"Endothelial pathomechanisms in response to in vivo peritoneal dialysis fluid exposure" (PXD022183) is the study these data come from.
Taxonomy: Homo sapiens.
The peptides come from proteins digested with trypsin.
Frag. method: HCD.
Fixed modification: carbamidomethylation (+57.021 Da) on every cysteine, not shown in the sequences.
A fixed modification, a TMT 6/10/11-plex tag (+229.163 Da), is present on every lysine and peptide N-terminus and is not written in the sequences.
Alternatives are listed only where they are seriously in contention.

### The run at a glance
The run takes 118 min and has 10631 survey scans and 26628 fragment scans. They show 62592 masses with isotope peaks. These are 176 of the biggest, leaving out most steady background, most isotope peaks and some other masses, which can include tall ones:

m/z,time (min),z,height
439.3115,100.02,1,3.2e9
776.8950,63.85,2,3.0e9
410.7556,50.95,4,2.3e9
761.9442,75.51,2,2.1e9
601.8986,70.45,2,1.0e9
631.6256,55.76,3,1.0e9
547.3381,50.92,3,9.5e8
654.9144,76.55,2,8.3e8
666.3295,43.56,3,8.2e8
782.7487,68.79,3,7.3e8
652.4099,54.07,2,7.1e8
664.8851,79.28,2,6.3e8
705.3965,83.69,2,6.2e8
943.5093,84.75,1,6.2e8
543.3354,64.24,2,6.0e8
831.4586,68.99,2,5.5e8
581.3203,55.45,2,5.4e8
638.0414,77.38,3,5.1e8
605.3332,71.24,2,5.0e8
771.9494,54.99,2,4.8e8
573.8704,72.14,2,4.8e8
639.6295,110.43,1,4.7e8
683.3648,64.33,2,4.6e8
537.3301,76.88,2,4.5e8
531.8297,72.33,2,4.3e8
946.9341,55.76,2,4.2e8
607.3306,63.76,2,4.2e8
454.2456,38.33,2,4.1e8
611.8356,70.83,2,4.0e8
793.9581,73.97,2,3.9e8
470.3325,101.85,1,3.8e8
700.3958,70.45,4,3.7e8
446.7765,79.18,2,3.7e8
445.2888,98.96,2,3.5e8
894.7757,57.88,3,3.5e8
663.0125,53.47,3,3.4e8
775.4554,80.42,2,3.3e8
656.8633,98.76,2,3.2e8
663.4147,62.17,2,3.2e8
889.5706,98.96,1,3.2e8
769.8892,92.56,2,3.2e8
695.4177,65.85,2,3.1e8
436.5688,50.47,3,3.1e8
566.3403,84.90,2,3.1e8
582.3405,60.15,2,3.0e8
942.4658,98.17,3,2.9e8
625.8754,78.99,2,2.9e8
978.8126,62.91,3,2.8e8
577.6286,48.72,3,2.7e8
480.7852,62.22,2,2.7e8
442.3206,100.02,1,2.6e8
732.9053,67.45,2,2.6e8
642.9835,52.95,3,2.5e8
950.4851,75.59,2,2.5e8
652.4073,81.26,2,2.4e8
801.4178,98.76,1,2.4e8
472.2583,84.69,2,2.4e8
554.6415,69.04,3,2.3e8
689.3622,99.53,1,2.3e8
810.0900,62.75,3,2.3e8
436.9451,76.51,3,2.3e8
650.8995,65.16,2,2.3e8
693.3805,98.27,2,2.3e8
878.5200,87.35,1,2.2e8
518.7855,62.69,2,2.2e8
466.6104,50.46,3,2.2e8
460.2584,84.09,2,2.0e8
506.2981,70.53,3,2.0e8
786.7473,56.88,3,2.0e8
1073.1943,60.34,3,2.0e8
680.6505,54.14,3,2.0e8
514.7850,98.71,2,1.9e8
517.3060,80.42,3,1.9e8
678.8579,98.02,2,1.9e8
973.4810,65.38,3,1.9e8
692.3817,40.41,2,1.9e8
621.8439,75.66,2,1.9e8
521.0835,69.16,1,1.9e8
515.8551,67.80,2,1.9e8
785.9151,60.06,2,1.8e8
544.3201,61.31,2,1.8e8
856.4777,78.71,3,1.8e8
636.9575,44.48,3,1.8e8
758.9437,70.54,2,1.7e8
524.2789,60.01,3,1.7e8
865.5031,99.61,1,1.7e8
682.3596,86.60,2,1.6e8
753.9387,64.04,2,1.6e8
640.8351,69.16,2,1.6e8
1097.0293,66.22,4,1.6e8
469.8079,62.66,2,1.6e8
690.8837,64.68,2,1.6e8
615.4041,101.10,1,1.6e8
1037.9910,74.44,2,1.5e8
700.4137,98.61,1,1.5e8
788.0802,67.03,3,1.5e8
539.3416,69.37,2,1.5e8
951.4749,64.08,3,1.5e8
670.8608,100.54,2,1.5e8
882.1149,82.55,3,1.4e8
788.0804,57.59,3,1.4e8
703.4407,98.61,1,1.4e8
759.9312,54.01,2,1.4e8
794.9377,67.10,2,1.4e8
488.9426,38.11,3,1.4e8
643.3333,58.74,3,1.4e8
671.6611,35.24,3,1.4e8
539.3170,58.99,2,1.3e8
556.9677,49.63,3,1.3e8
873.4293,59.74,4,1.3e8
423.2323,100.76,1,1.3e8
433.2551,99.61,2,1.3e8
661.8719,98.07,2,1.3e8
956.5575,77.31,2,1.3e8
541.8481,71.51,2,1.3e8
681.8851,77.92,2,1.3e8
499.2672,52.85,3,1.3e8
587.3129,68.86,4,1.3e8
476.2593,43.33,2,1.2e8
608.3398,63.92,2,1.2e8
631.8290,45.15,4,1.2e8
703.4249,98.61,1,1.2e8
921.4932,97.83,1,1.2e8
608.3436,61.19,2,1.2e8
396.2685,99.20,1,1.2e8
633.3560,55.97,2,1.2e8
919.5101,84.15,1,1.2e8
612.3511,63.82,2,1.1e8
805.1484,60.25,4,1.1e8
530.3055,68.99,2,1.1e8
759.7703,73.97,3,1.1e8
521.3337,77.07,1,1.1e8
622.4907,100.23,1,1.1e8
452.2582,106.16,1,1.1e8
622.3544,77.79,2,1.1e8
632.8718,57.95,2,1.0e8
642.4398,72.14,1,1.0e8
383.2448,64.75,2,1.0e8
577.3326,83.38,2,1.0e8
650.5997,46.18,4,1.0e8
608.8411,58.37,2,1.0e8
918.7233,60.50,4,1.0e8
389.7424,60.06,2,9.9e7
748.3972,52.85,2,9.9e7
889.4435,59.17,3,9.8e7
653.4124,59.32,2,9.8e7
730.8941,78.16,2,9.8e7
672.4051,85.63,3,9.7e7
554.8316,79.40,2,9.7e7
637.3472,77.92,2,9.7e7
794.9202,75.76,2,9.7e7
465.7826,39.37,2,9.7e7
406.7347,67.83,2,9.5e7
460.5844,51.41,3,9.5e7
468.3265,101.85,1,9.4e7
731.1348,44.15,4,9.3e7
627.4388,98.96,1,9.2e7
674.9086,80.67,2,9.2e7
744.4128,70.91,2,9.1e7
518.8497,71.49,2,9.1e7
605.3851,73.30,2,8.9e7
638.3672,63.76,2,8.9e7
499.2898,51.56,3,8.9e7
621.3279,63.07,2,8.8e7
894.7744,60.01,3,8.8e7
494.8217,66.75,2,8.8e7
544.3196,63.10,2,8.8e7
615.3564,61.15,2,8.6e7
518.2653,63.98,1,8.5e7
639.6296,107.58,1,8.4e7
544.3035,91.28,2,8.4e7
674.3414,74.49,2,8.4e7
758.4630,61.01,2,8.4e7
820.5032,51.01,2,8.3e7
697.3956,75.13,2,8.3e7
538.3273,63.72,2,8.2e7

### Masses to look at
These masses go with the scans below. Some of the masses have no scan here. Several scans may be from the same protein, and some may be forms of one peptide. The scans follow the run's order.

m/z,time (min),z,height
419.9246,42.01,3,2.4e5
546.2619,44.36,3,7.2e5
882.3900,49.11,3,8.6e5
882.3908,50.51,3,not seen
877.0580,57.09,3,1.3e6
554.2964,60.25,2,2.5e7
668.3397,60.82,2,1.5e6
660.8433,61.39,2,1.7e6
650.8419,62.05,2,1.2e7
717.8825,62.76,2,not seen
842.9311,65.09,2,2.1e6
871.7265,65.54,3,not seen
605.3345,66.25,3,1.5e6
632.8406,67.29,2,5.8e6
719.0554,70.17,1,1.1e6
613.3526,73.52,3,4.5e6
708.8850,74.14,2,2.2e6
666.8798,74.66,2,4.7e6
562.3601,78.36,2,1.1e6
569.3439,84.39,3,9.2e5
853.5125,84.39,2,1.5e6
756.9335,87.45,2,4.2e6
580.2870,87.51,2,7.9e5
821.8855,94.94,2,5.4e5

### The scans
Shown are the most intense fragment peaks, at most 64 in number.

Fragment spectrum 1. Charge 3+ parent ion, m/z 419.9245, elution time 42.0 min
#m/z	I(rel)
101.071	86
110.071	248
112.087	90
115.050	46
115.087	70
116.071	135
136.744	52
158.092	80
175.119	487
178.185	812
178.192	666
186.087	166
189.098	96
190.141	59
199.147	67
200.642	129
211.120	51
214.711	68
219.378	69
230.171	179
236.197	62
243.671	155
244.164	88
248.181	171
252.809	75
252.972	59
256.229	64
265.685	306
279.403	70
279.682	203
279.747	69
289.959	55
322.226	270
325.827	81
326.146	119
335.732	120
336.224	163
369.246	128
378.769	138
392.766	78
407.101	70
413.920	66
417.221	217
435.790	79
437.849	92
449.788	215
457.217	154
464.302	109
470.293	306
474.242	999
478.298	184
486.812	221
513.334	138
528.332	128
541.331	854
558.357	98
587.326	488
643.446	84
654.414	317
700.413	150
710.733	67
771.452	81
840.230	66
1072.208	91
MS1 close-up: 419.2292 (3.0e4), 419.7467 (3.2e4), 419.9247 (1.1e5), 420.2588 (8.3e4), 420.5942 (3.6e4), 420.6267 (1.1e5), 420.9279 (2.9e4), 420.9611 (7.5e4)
Assignments:
101.071,imm Q
112.087,imm R-NH3
115.050,internal-GG
158.092,y1-NH3+
175.119,y1+
186.087,internal-GQ
230.171,tag ion
244.164,b2++
279.682,b3++
336.224,b4++
392.766,b5++
413.920,parent-H2O+++
417.221,y4+
449.788,b7++
457.217,y5-NH3+
470.293,b2-NH3+
474.242,y5+
478.298,b8++
541.331,b3-NH3+
558.357,b3+
587.326,y6+
654.414,b4-NH3+
700.413,y7+
771.452,y8+
Possible sequences:
1. RTALLGGGQR (confident, 99%)
From: Propionyl-CoA carboxylase beta chain, mitochondrial (PCCB, P05166)

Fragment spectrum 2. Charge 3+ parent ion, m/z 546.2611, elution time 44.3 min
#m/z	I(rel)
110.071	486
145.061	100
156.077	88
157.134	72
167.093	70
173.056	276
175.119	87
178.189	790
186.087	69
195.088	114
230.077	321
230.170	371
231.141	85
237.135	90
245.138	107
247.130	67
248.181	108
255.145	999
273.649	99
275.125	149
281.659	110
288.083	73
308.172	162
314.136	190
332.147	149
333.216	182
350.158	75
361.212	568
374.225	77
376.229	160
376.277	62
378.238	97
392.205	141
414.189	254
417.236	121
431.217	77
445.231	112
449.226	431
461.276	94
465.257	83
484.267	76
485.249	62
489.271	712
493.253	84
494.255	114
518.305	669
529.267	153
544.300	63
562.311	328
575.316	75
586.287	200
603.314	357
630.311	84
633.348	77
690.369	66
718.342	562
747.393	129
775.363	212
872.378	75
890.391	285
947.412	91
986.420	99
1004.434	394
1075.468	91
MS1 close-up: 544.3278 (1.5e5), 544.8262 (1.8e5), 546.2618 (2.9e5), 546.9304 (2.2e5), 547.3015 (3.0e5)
Assignments:
110.071,imm H
145.061,internal-GD-CO
167.093,internal-GH-CO
173.056,internal-GD
186.087,internal-QG
195.088,internal-GH
230.077,internal-GGD
230.170,tag ion
237.135,y2-H2O+
247.130,internal-HH-CO
255.145,y2+
275.125,internal-HH
281.659,y5++
288.083,internal-DGD
308.172,internal-LGH
332.147,internal-GHH
333.216,a1+
361.212,b1+
392.205,y3+
431.217,y4-H2O+
445.231,internal-LGHH
449.226,y4+
461.276,a2+
489.271,b2+
529.267,b3-NH3+
562.311,y5+
575.316,a4+
586.287,b4-NH3+
603.314,b4+
633.348,y6+
690.369,y7+
718.342,b5+
747.393,y8+
775.363,b6+
872.378,b7-H2O+
890.391,b7+
947.412,b8+
986.420,b9-H2O+
1004.434,b9+
1075.468,b10+
Possible sequences:
1. MQGGDGDGGALGHHV (confident, 99%)
From: Septin-2 (SEPTIN2, Q15019)

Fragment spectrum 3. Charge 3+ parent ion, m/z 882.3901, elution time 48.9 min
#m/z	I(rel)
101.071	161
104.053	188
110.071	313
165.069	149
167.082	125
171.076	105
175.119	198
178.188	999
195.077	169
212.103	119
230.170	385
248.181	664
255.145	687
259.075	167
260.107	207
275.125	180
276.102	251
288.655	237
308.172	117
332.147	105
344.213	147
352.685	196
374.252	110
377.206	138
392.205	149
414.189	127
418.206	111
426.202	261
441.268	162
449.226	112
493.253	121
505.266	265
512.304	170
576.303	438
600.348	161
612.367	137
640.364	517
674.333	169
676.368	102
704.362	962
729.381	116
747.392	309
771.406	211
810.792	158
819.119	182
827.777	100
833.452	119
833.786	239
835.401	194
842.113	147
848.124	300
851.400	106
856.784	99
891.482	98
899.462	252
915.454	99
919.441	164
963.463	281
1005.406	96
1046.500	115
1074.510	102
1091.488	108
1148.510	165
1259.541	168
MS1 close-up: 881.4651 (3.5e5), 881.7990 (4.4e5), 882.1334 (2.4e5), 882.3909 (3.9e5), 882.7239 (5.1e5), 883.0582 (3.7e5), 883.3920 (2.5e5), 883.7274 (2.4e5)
Relative to scan 2, this peptide measures about 1008.39 Da heavier. Recurring here: scan 2's y2+, y3+, y4+ and y8+.
Assignments:
101.071,imm Q
104.053,imm M
110.071,imm H
230.170,tag ion
255.145,y2+
308.172,internal-LGH
332.147,internal-GHH
377.206,b1+
392.205,y3+
441.268,b2-CH4SO+
449.226,y4+
505.266,b2+
512.304,b3-CH4SO+
576.303,b3+
640.364,b4-CH4SO+
676.368,a4+
704.362,b4+
747.392,y8+
771.406,b5-CH4SO+
835.401,b5+
899.462,b6-CH4SO+
919.441,y10+
963.463,b6+
1046.500,b7-CH4SO+
1091.488,y12+
1148.510,y13+
1259.541,y14-NH3+
Possible sequences:
1. M(+15.99)QAQMQM(+15.99)QMQGGDGDGGALGHHV (leaning, 65%)
2. M(+15.99)QAQMQMQM(+15.99)QGGDGDGGALGHHV (doubtful, 35%)
From: Septin-2 (SEPTIN2, Q15019)

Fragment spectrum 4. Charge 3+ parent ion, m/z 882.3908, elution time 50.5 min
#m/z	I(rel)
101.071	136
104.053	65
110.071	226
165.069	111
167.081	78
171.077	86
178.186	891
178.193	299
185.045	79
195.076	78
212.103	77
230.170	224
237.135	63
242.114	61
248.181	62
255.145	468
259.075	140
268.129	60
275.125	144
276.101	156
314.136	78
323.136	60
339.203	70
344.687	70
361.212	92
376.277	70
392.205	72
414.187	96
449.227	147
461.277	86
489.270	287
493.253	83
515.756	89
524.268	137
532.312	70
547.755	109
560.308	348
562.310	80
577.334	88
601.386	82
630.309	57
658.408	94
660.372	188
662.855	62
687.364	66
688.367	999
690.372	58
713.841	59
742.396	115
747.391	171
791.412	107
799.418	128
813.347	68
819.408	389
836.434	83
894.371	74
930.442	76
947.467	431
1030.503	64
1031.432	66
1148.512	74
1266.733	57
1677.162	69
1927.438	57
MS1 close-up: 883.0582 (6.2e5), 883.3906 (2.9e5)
Compared with scan 2, the neutral mass is about 1008.39 Da heavier. Shared peaks include that scan's b1+, b2+, y2+, y3+, y4+, y5+, y7+ and y8+.
Assignments:
101.071,imm Q
104.053,imm M
110.071,imm H
230.170,tag ion
237.135,y2-H2O+
255.145,y2+
275.125,internal-HH
276.101,internal-QM(+15.99)
361.212,b1+
392.205,y3+
449.227,y4+
461.277,a2+
489.270,b2+
532.312,a3+
560.308,b3+
562.310,y5+
660.372,a4+
688.367,b4+
690.372,y7+
747.391,y8+
791.412,a5+
819.408,b5+
930.442,b6-NH3+
947.467,b6+
1030.503,b7-CH4SO+
1148.512,y13+
Possible sequences:
1. MQAQMQM(+15.99)QM(+15.99)QGGDGDGGALGHHV (confident, 99%)
From: Septin-2 (SEPTIN2, Q15019)

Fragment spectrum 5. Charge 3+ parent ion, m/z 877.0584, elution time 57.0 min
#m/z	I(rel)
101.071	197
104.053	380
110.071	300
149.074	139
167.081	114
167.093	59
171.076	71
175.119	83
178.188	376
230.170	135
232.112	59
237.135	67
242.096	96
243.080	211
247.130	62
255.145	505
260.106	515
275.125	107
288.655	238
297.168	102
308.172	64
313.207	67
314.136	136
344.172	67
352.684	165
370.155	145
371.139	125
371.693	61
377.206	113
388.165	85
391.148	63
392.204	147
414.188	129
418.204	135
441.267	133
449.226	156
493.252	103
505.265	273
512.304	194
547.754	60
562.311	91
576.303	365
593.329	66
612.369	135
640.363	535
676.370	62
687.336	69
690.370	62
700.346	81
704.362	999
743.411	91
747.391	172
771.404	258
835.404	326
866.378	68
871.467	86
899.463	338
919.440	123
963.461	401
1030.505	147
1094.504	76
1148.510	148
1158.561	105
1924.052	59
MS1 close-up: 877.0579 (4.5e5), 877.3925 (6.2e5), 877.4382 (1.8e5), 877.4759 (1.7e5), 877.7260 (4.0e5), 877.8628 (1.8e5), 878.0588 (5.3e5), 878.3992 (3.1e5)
Compared with scan 4, this peptide measures about 16.00 Da lighter. The peaks in common include that scan's y2+, y3+, y4+, y5+, y7+, y8+ and y13+.
Assignments:
101.071,imm Q
104.053,imm M
110.071,imm H
230.170,tag ion
232.112,internal-QM-CO
237.135,y2-H2O+
247.130,internal-HH-CO
255.145,y2+
260.106,internal-QM
275.125,internal-HH
308.172,internal-LGH
377.206,b1+
388.165,internal-QMQ
391.148,internal-MQM
392.204,y3+
441.267,b2-CH4SO+
449.226,y4+
505.265,b2+
512.304,b3-CH4SO+
562.311,y5+
576.303,b3+
640.363,b4-CH4SO+
676.370,a4+
687.336,b4-NH3+
690.370,y7+
704.362,b4+
747.391,y8+
771.404,b5-CH4SO+
835.404,b5+
899.463,b6-CH4SO+
919.440,y10+
963.461,b6+
1030.505,b7-CH4SO+
1094.504,b7+
1148.510,y13+
1158.561,b8-CH4SO+
Possible sequences:
1. M(+15.99)QAQMQMQMQGGDGDGGALGHHV (confident, 99%)
From: Septin-2 (SEPTIN2, Q15019)

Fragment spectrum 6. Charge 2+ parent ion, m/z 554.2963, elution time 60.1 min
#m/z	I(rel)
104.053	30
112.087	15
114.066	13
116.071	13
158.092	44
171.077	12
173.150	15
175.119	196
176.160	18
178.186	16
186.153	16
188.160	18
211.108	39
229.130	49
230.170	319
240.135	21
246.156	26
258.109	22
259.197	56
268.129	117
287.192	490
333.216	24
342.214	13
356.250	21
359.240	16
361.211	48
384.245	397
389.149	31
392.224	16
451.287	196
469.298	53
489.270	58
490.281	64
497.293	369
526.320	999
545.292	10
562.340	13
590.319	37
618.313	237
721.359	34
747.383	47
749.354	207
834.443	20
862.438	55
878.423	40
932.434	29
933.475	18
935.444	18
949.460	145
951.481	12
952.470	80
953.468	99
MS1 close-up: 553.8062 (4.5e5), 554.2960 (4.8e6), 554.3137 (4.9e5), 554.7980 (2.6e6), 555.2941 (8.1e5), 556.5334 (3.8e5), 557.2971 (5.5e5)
Assignments:
104.053,imm M
112.087,imm R-NH3
158.092,y1-NH3+
175.119,y1+
229.130,y2-NH3+
230.170,tag ion
246.156,y2+
333.216,a1+
342.214,y3-NH3+
359.240,y3+
361.211,b1+
389.149,internal-QEM
489.270,b2+
490.281,y4+
545.292,parent-H2O++
590.319,a3+
618.313,b3+
721.359,a4+
747.383,y6+
749.354,b4+
834.443,a5+
862.438,b5+
933.475,b6+
Possible sequences:
1. MQEMIAR (confident, 99%)
From: Septin-2 (SEPTIN2, Q15019)

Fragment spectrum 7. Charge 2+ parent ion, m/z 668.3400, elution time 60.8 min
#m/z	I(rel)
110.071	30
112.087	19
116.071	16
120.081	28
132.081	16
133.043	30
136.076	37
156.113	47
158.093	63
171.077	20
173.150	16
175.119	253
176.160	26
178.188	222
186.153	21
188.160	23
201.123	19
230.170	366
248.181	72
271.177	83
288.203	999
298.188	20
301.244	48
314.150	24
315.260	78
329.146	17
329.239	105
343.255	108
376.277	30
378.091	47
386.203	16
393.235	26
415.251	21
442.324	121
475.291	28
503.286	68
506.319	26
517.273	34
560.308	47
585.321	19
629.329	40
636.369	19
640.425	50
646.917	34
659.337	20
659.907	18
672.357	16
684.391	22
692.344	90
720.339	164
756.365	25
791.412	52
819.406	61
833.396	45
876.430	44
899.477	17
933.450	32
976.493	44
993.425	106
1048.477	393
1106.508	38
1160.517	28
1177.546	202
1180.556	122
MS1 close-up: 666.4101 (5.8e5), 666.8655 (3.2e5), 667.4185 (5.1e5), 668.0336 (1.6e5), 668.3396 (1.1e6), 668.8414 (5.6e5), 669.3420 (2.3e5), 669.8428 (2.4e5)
Assignments:
112.087,imm R-NH3
133.043,imm C(cam)
158.093,y1-NH3+
175.119,y1+
230.170,tag ion
271.177,y2-NH3+
288.203,y2+
315.260,a1+
329.146,internal-VGGD
343.255,b1+
378.091,internal-CGC
386.203,y3-NH3+
475.291,a2+
503.286,b2+
517.273,y5+
560.308,b3+
659.337,parent-H2O++
692.344,a4+
720.339,b4+
791.412,a5+
819.406,b5+
833.396,y8+
876.430,b6+
933.450,b7+
993.425,y9+
1048.477,b8+
Possible sequences:
1. LCGCVGGDLR (confident, 99%)
From: Malonate--CoA ligase ACSF3, mitochondrial (ACSF3, Q4G176)

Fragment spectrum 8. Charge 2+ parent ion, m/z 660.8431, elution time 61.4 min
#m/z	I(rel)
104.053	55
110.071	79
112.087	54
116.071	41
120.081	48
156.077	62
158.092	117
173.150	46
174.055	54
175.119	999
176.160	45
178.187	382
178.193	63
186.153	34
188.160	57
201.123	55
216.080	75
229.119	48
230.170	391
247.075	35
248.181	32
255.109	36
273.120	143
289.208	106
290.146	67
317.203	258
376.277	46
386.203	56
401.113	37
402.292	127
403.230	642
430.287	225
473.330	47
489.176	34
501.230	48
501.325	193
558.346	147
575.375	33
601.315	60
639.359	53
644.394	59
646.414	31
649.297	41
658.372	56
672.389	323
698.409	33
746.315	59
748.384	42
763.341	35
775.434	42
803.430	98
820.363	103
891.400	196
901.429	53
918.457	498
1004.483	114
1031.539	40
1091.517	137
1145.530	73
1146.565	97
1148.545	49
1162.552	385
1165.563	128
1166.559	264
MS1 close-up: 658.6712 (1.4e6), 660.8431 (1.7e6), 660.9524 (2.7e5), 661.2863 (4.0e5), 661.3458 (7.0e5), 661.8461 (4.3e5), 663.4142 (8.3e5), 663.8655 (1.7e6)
Assignments:
104.053,imm M
112.087,imm R-NH3
158.092,y1-NH3+
175.119,y1+
201.123,internal-DL-CO
229.119,internal-DL
230.170,tag ion
247.075,internal-MD
273.120,y2-NH3+
289.208,a1+
290.146,y2+
317.203,b1+
386.203,y3-NH3+
402.292,a2+
403.230,y3+
430.287,b2+
473.330,a3+
501.230,y4-NH3+
501.325,b3+
558.346,b4+
644.394,a5+
649.297,y5+
672.389,b5+
746.315,y6-NH3+
763.341,y6+
775.434,a6+
803.430,b6+
820.363,y7+
891.400,y8+
901.429,b7-NH3+
918.457,b7+
1004.483,y9+
1031.539,b8+
1146.565,b9+
Possible sequences:
1. SIAGNMDLDR (confident, 99%)
From: Integrin alpha-6 (ITGA6, P23229)

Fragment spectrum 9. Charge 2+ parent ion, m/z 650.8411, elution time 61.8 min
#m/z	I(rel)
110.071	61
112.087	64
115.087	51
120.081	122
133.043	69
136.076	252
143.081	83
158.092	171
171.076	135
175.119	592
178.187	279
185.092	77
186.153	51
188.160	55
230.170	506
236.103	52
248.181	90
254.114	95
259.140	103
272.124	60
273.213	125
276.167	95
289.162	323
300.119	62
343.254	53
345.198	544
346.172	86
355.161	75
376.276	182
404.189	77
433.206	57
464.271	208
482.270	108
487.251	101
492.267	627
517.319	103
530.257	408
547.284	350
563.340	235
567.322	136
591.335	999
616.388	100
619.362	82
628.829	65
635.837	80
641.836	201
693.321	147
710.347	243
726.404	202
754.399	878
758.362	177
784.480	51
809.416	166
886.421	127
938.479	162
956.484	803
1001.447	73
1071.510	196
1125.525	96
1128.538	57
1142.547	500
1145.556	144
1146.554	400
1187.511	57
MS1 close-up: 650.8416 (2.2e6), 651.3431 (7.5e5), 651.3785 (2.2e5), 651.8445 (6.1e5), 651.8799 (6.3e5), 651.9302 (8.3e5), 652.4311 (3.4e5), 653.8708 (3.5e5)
Assignments:
112.087,imm R-NH3
120.081,imm F
136.076,imm Y
158.092,y1-NH3+
175.119,y1+
185.092,internal-PS
230.170,tag ion
254.114,internal-PSS-H2O
259.140,y2-NH3+
272.124,internal-PSS
276.167,y2+
345.198,b1+
346.172,y3-NH3+
433.206,y4-NH3+
464.271,a2+
492.267,b2+
530.257,y5-NH3+
547.284,y5+
563.340,a3+
591.335,b3+
641.836,parent-H2O++
693.321,y6-NH3+
710.347,y6+
726.404,a4+
754.399,b4+
809.416,y7+
938.479,b6+
956.484,y8+
Possible sequences:
1. DFVYPSSTR (confident, 99%)
From: Vinexin (SORBS3, O60504)

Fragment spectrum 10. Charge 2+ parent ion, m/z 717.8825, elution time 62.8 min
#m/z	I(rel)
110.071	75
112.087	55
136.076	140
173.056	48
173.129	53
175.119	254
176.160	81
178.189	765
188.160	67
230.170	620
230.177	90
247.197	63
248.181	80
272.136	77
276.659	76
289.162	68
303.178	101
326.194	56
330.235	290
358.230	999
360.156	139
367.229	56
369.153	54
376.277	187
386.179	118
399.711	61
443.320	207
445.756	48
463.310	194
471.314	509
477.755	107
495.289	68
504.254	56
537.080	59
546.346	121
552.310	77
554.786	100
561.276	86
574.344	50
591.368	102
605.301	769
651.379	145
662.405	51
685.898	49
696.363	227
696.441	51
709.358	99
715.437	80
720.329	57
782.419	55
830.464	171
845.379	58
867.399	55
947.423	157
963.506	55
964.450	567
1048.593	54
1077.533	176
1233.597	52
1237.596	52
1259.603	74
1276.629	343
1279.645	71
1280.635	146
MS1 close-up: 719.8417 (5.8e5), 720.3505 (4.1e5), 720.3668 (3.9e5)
Assignments:
112.087,imm R-NH3
175.119,y1+
230.170,tag ion
272.136,y2-NH3+
289.162,y2+
330.235,a1+
358.230,b1+
360.156,internal-PFD
386.179,y3-NH3+
443.320,a2+
471.314,b2+
504.254,y4+
605.301,y5+
715.437,b4+
720.329,y6+
830.464,b5+
867.399,y7+
947.423,y8-NH3+
964.450,y8+
1077.533,y9+
Possible sequences:
1. QIPFDTTNNR (confident, 99%)
From: Integrin alpha-8 (ITGA8, P53708)

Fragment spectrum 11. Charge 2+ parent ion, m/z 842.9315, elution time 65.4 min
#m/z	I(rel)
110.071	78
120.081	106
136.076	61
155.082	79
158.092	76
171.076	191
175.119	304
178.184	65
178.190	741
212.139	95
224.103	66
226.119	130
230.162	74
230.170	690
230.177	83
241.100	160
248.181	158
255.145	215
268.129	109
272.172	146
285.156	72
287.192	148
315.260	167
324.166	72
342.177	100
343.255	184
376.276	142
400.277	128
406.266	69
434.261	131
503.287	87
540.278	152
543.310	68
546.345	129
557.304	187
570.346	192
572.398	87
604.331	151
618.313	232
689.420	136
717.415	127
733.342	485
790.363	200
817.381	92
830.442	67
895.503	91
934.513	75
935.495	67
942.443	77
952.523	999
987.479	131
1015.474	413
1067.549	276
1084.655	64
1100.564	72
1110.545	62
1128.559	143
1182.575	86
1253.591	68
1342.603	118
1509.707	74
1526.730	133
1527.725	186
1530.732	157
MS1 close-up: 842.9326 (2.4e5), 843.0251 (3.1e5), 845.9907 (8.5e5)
Assignments:
155.082,internal-GP
158.092,y1-NH3+
175.119,y1+
226.119,internal-PQ
230.170,tag ion
255.145,y2-NH3+
272.172,y2+
315.260,a1+
342.177,y3-NH3+
343.255,b1+
503.287,b2+
540.278,y5-NH3+
557.304,y5+
618.313,b3+
733.342,b4+
790.363,b5+
895.503,y8+
934.513,y9-H2O+
935.495,y9-NH3+
952.523,y9+
987.479,a7+
1015.474,b7+
1067.549,y10+
1100.564,a8+
1110.545,b8-H2O+
1128.559,b8+
1182.575,y11+
1342.603,y12+
Possible sequences:
1. LCDDGPQLPTSPR (confident, 99%)
From: Vinexin (SORBS3, O60504)

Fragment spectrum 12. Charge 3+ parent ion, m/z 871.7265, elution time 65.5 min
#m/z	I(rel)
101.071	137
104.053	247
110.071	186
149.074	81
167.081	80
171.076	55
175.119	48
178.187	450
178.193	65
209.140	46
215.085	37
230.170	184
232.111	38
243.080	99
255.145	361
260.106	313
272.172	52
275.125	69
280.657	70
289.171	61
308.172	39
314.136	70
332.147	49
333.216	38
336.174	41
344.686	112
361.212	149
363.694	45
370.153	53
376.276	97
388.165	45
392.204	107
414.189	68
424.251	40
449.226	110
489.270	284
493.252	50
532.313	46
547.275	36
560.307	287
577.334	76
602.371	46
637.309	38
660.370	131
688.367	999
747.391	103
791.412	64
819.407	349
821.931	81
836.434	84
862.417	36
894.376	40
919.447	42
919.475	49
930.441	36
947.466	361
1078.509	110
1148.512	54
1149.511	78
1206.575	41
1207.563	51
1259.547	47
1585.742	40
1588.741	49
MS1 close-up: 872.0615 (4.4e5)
Compared with scan 5, this peptide measures about 16.00 Da lighter. The peaks in common include that scan's y2+, y3+, y4+, y8+, y10+ and y13+. Shifted by that mass: scan 5's b1+ to 361.212, b2+ to 489.270, b3+ to 560.307, b4+ to 688.367, b5+ to 819.407.
Assignments:
101.071,imm Q
104.053,imm M
110.071,imm H
230.170,tag ion
232.111,internal-QM-CO
255.145,y2+
260.106,internal-QM
275.125,internal-HH
308.172,internal-LGH
332.147,internal-GHH
333.216,a1+
361.212,b1+
388.165,internal-QMQ
392.204,y3+
449.226,y4+
489.270,b2+
532.313,a3+
560.307,b3+
660.370,a4+
688.367,b4+
747.391,y8+
791.412,a5+
819.407,b5+
862.417,y9+
919.447,y10+
919.475,a6+
930.441,b6-NH3+
947.466,b6+
1078.509,b7+
1148.512,y13+
1206.575,b8+
1259.547,y14-NH3+
Possible sequences:
1. MQAQMQMQMQGGDGDGGALGHHV (confident, 99%)
From: Septin-2 (SEPTIN2, Q15019)

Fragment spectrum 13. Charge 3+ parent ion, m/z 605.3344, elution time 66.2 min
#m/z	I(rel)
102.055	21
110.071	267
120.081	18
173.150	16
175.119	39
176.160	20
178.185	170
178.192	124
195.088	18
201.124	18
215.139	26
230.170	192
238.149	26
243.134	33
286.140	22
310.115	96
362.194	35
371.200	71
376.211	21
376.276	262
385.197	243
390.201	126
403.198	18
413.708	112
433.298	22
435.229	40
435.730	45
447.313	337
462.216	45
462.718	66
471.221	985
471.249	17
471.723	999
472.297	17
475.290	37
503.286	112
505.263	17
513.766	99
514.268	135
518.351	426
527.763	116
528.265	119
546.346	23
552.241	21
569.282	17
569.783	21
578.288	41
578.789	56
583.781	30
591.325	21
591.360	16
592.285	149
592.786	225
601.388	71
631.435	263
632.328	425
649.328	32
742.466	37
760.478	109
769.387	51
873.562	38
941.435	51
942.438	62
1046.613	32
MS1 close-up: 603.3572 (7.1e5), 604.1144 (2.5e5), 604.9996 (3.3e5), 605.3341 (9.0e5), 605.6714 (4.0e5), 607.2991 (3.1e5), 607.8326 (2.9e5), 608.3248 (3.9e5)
Assignments:
102.055,imm E
110.071,imm H
195.088,internal-HG
215.139,internal-IE-CO
230.170,tag ion
243.134,internal-IE
286.140,internal-GDL
310.115,internal-HGD
376.276,y1+
385.197,b4++
390.201,b1+
413.708,b5++
447.313,y2+
462.216,b6-H2O++
471.221,b6++
471.249,internal-DLEL
471.723,b6++ isotope
475.290,a2+
503.286,b2+
518.351,y3+
527.763,b7++
528.265,b7++ isotope
592.285,b8++
631.435,y4+
632.328,b3+
742.466,y5-H2O+
760.478,y5+
769.387,b4+
873.562,y6+
941.435,b6+
Possible sequences:
1. CIEHGDLELAAK (confident, 99%)
From: MICOS complex subunit MIC60 (IMMT, Q16891)

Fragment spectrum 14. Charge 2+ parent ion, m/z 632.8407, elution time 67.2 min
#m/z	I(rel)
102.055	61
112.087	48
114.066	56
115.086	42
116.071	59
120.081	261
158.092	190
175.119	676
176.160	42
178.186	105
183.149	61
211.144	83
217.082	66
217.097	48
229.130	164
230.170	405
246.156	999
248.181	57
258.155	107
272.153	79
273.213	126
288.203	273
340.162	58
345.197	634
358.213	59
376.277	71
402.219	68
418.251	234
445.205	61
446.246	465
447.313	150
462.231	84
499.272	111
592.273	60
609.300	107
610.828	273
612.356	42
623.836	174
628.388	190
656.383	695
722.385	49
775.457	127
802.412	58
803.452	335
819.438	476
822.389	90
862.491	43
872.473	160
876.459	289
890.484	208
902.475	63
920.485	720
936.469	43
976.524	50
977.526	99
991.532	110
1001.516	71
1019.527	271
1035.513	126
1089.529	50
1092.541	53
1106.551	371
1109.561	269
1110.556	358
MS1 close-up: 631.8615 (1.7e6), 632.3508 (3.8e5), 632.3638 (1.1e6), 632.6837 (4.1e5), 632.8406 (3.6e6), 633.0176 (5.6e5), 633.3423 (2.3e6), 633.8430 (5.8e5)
Assignments:
102.055,imm E
112.087,imm R-NH3
120.081,imm F
158.092,y1-NH3+
175.119,y1+
183.149,internal-PL-CO
211.144,internal-PL
217.082,internal-SE
229.130,y2-NH3+
230.170,tag ion
246.156,y2+
345.197,b1+
358.213,internal-PLF
418.251,a2+
445.205,y4-NH3+
446.246,b2+
462.231,y4+
592.273,y5-NH3+
609.300,y5+
623.836,parent-H2O++
628.388,a4+
656.383,b4+
722.385,y6+
775.457,a5+
802.412,y7-NH3+
803.452,b5+
819.438,y7+
862.491,a6+
872.473,b6-H2O+
890.484,b6+
902.475,y8-H2O+
920.485,y8+
991.532,a7+
1001.516,b7-H2O+
1019.527,b7+
Possible sequences:
1. DTPLFSEAR (confident, 99%)
From: Acetyl-CoA carboxylase 2 (ACACB, O00763)

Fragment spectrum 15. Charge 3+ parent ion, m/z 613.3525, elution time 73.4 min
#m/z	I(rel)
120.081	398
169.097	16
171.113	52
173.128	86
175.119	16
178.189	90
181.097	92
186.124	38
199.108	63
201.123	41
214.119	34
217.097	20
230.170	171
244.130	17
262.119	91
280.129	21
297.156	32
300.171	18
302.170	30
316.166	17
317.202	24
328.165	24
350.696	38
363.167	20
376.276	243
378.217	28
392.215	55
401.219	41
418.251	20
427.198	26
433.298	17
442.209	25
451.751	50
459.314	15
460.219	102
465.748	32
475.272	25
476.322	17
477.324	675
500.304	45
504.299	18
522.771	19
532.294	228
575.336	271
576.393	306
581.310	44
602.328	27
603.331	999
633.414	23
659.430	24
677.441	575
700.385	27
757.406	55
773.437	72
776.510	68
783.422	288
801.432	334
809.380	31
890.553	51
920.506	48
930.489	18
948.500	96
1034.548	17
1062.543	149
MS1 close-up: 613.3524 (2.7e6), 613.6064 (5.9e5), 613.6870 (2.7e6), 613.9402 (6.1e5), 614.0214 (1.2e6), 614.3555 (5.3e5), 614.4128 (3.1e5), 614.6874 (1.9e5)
Assignments:
120.081,imm F
169.097,internal-AP
171.113,internal-PT-CO
173.128,internal-VT-CO
181.097,internal-PT-H2O
186.124,internal-NV-CO
199.108,internal-PT
201.123,internal-VT
214.119,internal-NV
230.170,tag ion
262.119,internal-FN
302.170,internal-TVT
317.202,b1+
363.167,internal-TFN
376.276,y1+
418.251,b2+
459.314,y2-H2O+
460.219,internal-PTFN
475.272,b3+
477.324,y2+
504.299,a4+
532.294,b4+
575.336,a5+
576.393,y3+
603.331,b5+
659.430,y4-H2O+
677.441,y4+
700.385,b6+
773.437,a7+
776.510,y5+
783.422,b7-H2O+
801.432,b7+
890.553,y6+
920.506,a8+
930.489,b8-H2O+
948.500,b8+
1034.548,a9+
1062.543,b9+
Possible sequences:
1. STGGAPTFNVTVTK (confident, 99%)
From: Profilin-1 (PFN1, P07737)

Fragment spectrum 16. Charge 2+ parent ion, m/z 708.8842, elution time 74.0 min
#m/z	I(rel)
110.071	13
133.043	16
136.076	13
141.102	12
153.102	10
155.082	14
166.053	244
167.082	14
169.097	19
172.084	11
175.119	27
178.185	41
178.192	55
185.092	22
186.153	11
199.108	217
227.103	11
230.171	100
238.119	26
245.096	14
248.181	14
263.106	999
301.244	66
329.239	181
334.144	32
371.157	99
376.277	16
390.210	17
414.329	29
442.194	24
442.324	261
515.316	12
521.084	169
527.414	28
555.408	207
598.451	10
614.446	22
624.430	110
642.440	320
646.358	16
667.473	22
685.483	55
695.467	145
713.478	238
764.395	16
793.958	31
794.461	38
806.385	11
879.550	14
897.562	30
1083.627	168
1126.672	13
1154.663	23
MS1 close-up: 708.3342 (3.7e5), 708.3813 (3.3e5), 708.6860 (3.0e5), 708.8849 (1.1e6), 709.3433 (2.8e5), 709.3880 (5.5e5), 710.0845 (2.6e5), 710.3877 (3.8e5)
Assignments:
141.102,internal-AP-CO
166.053,y1+
167.082,internal-PS-H2O
169.097,internal-AP
185.092,internal-PS
199.108,y2-CH4SO+
230.171,tag ion
245.096,y2-H2O+
263.106,y2+
301.244,a1+
329.239,b1+
334.144,y3+
371.157,internal-PSAD
414.329,a2+
442.194,internal-PSADA
442.324,b2+
527.414,a3+
555.408,b3+
614.446,a4+
624.430,b4-H2O+
642.440,b4+
685.483,a5+
695.467,b5-H2O+
713.478,b5+
879.550,b7-H2O+
897.562,b7+
1083.627,b9+
1126.672,a10+
1154.663,b10+
Possible sequences:
1. VIISAPSADAPM(+15.99) (fairly confident, 95%)
2. VIISAPSADAP(+15.99)M (doubtful, 5%)
From: Glyceraldehyde-3-phosphate dehydrogenase (GAPDH, P04406)

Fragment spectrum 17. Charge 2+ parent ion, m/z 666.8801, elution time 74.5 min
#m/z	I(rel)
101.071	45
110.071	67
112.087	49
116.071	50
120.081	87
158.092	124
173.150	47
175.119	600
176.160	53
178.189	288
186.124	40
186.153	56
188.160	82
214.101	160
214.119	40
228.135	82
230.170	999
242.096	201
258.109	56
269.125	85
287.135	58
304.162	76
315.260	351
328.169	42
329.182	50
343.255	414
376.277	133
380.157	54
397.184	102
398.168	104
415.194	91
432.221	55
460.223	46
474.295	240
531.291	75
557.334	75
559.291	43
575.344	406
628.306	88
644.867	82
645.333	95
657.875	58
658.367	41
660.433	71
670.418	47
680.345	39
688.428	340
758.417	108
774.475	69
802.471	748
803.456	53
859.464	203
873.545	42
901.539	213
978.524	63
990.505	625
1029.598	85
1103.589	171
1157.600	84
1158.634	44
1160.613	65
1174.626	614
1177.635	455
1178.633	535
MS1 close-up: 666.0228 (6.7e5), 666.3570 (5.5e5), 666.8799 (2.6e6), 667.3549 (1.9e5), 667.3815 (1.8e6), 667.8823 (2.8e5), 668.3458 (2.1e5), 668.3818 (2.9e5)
Assignments:
101.071,imm Q
112.087,imm R-NH3
158.092,y1-NH3+
175.119,y1+
186.124,internal-NV-CO
214.119,internal-NV
228.135,internal-LN
230.170,tag ion
258.109,internal-QE
287.135,y2-NH3+
304.162,y2+
315.260,a1+
329.182,internal-TLN
343.255,b1+
415.194,y3-NH3+
432.221,y3+
460.223,internal-MTLN
474.295,b2+
531.291,y4+
557.334,b3-H2O+
575.344,b3+
628.306,y5-NH3+
645.333,y5+
657.875,parent-H2O++
658.367,parent-NH3++
660.433,a4+
670.418,b4-H2O+
688.428,b4+
758.417,y6+
774.475,a5+
802.471,b5+
859.464,y7+
873.545,a6+
901.539,b6+
990.505,y8+
1029.598,b7+
1158.634,b8+
Possible sequences:
1. IMTLNVQER (confident, 99%)
From: Acetyl-CoA carboxylase 2 (ACACB, O00763)

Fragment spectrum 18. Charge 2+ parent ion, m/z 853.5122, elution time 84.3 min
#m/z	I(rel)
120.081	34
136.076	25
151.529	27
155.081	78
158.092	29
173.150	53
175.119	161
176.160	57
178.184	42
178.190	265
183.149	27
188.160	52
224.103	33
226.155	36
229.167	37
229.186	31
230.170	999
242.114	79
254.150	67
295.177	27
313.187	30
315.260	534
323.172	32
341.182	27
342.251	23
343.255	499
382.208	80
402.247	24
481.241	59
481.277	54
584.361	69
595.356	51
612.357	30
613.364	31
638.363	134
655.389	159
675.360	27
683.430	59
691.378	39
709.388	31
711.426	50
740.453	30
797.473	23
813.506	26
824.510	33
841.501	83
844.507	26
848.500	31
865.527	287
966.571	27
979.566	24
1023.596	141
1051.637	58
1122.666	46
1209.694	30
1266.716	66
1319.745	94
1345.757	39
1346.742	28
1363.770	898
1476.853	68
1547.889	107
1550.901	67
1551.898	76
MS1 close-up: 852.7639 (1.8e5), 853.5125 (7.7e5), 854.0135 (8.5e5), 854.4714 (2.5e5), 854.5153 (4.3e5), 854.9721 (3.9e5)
Assignments:
155.081,internal-PG
158.092,y1-NH3+
175.119,y1+
224.103,internal-PGS-H2O
230.170,tag ion
242.114,internal-PGS
254.150,internal-PGV
315.260,a1+
341.182,internal-PGSV
343.255,b1+
382.208,internal-PGVQ
402.247,y3+
481.277,internal-PGVQV
584.361,b4+
638.363,y6-NH3+
655.389,y6+
683.430,b5+
740.453,b6+
813.506,a7+
841.501,b7+
844.507,parent-H2O++
848.500,y8-NH3+
865.527,y8+
966.571,y9+
1023.596,y10+
1051.637,b9+
1122.666,y11+
1209.694,y12+
1266.716,y13+
1345.757,y14-H2O+
1346.742,y14-NH3+
1363.770,y14+
Possible sequences:
1. LPGSVGTPLPGVQVR (confident, 99%)
From: Malonate--CoA ligase ACSF3, mitochondrial (ACSF3, Q4G176)

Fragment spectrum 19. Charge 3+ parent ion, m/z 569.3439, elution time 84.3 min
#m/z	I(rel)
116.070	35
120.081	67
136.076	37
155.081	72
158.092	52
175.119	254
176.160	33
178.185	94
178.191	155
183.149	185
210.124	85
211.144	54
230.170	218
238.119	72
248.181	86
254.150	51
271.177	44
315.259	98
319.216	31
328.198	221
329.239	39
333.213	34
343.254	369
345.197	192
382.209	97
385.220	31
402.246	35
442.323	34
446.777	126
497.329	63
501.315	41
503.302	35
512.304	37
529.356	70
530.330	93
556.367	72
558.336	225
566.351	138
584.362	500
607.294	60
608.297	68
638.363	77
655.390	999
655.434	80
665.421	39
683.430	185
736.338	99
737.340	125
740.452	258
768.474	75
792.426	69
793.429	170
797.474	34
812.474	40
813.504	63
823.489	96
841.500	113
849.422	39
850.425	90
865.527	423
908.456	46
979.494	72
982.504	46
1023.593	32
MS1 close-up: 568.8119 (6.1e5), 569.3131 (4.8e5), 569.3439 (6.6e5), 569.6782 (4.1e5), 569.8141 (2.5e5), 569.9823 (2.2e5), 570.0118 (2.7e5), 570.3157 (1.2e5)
The same neutral mass as scan 18, in a different charge state and at about the same time. Shared peaks include that scan's b5+, b6+, b7+, y1+, y3+, y6+, y8+ and y10+.
Assignments:
155.081,internal-PG
158.092,y1-NH3+
175.119,y1+
183.149,internal-PL-CO
211.144,internal-PL
230.170,tag ion
254.150,internal-PGV
315.259,a1+
328.198,y6++
343.254,b1+
382.209,internal-PGVQ
385.220,y3-NH3+
402.246,y3+
497.329,b3+
501.315,y4+
512.304,y10++
556.367,a4+
558.336,y5+
566.351,b4-H2O+
584.362,b4+
638.363,y6-NH3+
655.390,y6+
655.434,a5+
665.421,b5-H2O+
683.430,b5+
740.452,b6+
768.474,y7+
813.504,a7+
823.489,b7-H2O+
841.500,b7+
865.527,y8+
1023.593,y10+
Possible sequences:
1. LPGSVGTPLPGVQVR (confident, 99%)
From: Malonate--CoA ligase ACSF3, mitochondrial (ACSF3, Q4G176)

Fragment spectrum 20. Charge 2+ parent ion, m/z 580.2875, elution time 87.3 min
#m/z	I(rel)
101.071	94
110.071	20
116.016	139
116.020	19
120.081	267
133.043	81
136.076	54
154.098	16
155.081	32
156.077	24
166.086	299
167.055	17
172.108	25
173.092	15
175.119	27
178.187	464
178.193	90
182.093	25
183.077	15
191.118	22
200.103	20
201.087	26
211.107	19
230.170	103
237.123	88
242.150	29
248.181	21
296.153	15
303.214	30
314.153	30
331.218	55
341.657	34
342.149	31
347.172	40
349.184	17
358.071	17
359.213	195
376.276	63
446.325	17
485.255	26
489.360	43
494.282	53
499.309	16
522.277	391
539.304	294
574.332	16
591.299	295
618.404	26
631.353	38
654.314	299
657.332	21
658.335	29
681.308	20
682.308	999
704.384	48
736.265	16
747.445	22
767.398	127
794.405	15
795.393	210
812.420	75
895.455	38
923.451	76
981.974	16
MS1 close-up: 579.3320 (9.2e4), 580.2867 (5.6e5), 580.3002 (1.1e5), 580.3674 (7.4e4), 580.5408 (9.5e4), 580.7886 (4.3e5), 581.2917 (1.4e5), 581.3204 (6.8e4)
Assignments:
101.071,imm Q
120.081,imm F
133.043,imm C(cam)
136.076,imm Y
166.086,y1+
172.108,internal-QA-CO
200.103,internal-QA
230.170,tag ion
237.123,y2+
242.150,internal-IQ
331.218,a1+
347.172,y3-H2O+
359.213,b1+
494.282,a2+
522.277,b2+
654.314,a3+
682.308,b3+
767.398,a4+
795.393,b4+
895.455,a5+
923.451,b5+
Possible sequences:
1. EYCIQAF (confident, 98%)
From: Cullin-associated NEDD8-dissociated protein 1 (CAND1, Q86VP6)

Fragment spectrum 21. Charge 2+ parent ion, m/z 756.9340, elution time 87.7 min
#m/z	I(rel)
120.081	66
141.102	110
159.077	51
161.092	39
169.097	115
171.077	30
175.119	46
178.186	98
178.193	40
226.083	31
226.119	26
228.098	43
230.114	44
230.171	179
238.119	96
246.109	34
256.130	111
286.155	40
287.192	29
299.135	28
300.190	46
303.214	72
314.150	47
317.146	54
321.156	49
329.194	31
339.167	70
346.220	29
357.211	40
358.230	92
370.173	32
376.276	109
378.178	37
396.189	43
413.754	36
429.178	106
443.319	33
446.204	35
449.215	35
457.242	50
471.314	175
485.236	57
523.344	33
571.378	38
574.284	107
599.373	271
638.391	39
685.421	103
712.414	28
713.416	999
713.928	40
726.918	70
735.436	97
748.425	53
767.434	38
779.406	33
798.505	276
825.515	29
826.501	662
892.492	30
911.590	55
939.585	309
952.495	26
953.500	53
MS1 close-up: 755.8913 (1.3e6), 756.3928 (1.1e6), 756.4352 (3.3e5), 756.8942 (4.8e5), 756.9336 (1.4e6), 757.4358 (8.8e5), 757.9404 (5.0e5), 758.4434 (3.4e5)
Assignments:
141.102,internal-PA-CO
159.077,internal-AS
161.092,y2+
169.097,internal-PA
228.098,internal-STG-H2O
230.114,internal-TGA
230.171,tag ion
238.119,internal-PAS-H2O
246.109,internal-STG
256.130,internal-PAS
287.192,b1+
317.146,internal-ASTG
358.230,b2+
443.319,a3+
471.314,b3+
485.236,internal-PASTGA
571.378,a4+
574.284,y7+
599.373,b4+
685.421,a5+
713.416,b5+
748.425,parent-NH3++
798.505,a6+
826.501,b6+
911.590,a7+
939.585,b7+
Possible sequences:
1. GALQNIIPASTGAA (confident, 99%)
From: Glyceraldehyde-3-phosphate dehydrogenase (GAPDH, P04406)

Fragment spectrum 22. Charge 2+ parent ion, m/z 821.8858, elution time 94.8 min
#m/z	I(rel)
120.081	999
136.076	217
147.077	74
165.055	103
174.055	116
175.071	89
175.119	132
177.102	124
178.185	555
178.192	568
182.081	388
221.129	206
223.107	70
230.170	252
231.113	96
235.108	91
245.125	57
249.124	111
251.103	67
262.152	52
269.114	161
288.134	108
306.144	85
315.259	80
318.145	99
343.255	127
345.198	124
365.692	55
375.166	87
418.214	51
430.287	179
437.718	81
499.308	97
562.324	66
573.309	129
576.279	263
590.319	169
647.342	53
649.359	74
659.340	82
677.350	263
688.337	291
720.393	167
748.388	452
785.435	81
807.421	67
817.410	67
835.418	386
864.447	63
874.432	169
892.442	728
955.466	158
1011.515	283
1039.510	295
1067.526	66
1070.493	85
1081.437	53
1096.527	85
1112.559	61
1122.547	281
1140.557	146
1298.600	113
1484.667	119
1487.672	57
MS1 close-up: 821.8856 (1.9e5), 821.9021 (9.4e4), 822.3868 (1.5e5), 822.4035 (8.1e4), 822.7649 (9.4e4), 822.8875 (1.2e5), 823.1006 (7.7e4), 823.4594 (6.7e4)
Assignments:
120.081,imm F
136.076,imm Y
147.077,internal-SS-CO
175.071,internal-SS
182.081,y1+
221.129,internal-FT-CO
230.170,tag ion
231.113,internal-FT-H2O
235.108,internal-FS
249.124,internal-FT
251.103,y2-H2O+
269.114,y2+
288.134,internal-GFT-H2O
306.144,internal-GFT
315.259,a1+
343.255,b1+
430.287,b2+
562.324,a3+
590.319,b3+
649.359,a4+
659.340,b4-H2O+
677.350,b4+
720.393,a5+
748.388,b5+
807.421,a6+
817.410,b6-H2O+
835.418,b6+
864.447,a7+
874.432,b7-H2O+
892.442,b7+
1011.515,a8+
1039.510,b8+
1112.559,a9+
1122.547,b9-H2O+
1140.557,b9+
Possible sequences:
1. LSCSASGFTFSSY (confident, 99%)
From: Immunoglobulin heavy variable 3-64D (IGHV3-64D, A0A0J9YX35)

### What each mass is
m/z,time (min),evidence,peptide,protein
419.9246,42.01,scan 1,RTALLGGGQR,PCCB
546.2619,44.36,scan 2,MQGGDGDGGALGHHV,SEPTIN2
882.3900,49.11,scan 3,M(+15.99)QAQMQM(+15.99)QMQGGDGDGGALGHHV (site uncertain),SEPTIN2
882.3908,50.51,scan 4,MQAQMQM(+15.99)QM(+15.99)QGGDGDGGALGHHV,SEPTIN2
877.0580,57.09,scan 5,M(+15.99)QAQMQMQMQGGDGDGGALGHHV,SEPTIN2
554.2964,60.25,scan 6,MQEMIAR,SEPTIN2
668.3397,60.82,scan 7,LCGCVGGDLR,ACSF3
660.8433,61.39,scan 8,SIAGNMDLDR,ITGA6
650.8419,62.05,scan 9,DFVYPSSTR,SORBS3
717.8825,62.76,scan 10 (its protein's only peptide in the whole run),QIPFDTTNNR,ITGA8 (rests on one peptide)
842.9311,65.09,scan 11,LCDDGPQLPTSPR,SORBS3
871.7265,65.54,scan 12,MQAQMQMQMQGGDGDGGALGHHV,SEPTIN2
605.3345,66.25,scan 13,CIEHGDLELAAK,IMMT
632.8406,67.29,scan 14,DTPLFSEAR,ACACB
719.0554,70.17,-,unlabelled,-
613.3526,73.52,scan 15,STGGAPTFNVTVTK,PFN1
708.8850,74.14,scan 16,VIISAPSADAPM(+15.99) (site uncertain),GAPDH
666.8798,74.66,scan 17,IMTLNVQER,ACACB
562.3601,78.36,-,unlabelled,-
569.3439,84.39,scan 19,LPGSVGTPLPGVQVR,ACSF3
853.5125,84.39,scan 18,LPGSVGTPLPGVQVR,ACSF3
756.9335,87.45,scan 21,GALQNIIPASTGAA,GAPDH
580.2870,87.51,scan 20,EYCIQAF,CAND1
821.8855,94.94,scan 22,LSCSASGFTFSSY,IGHV3-64D

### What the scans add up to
- Scans 2, 3, 4, 5, 6 and 12: 3 peptides of Septin-2 (SEPTIN2, Q15019). These scans cover residues 332-361 of its 361 residues.
- Scans 7, 18 and 19: 2 peptides of Malonate--CoA ligase ACSF3, mitochondrial (ACSF3, Q4G176). These scans cover residues 85-94 and 374-388 of its 576 residues.
- Scans 9 and 11: 2 peptides of Vinexin (SORBS3, O60504). These scans cover residues 355-363 and 520-532 of its 671 residues.
- Scans 14 and 17: 2 peptides of Acetyl-CoA carboxylase 2 (ACACB, O00763). These scans cover residues 931-939 and 1395-1403 of its 2458 residues.
- Scans 16 and 21: 2 peptides of Glyceraldehyde-3-phosphate dehydrogenase (GAPDH, P04406). These scans cover residues 119-130 and 201-214 of its 335 residues.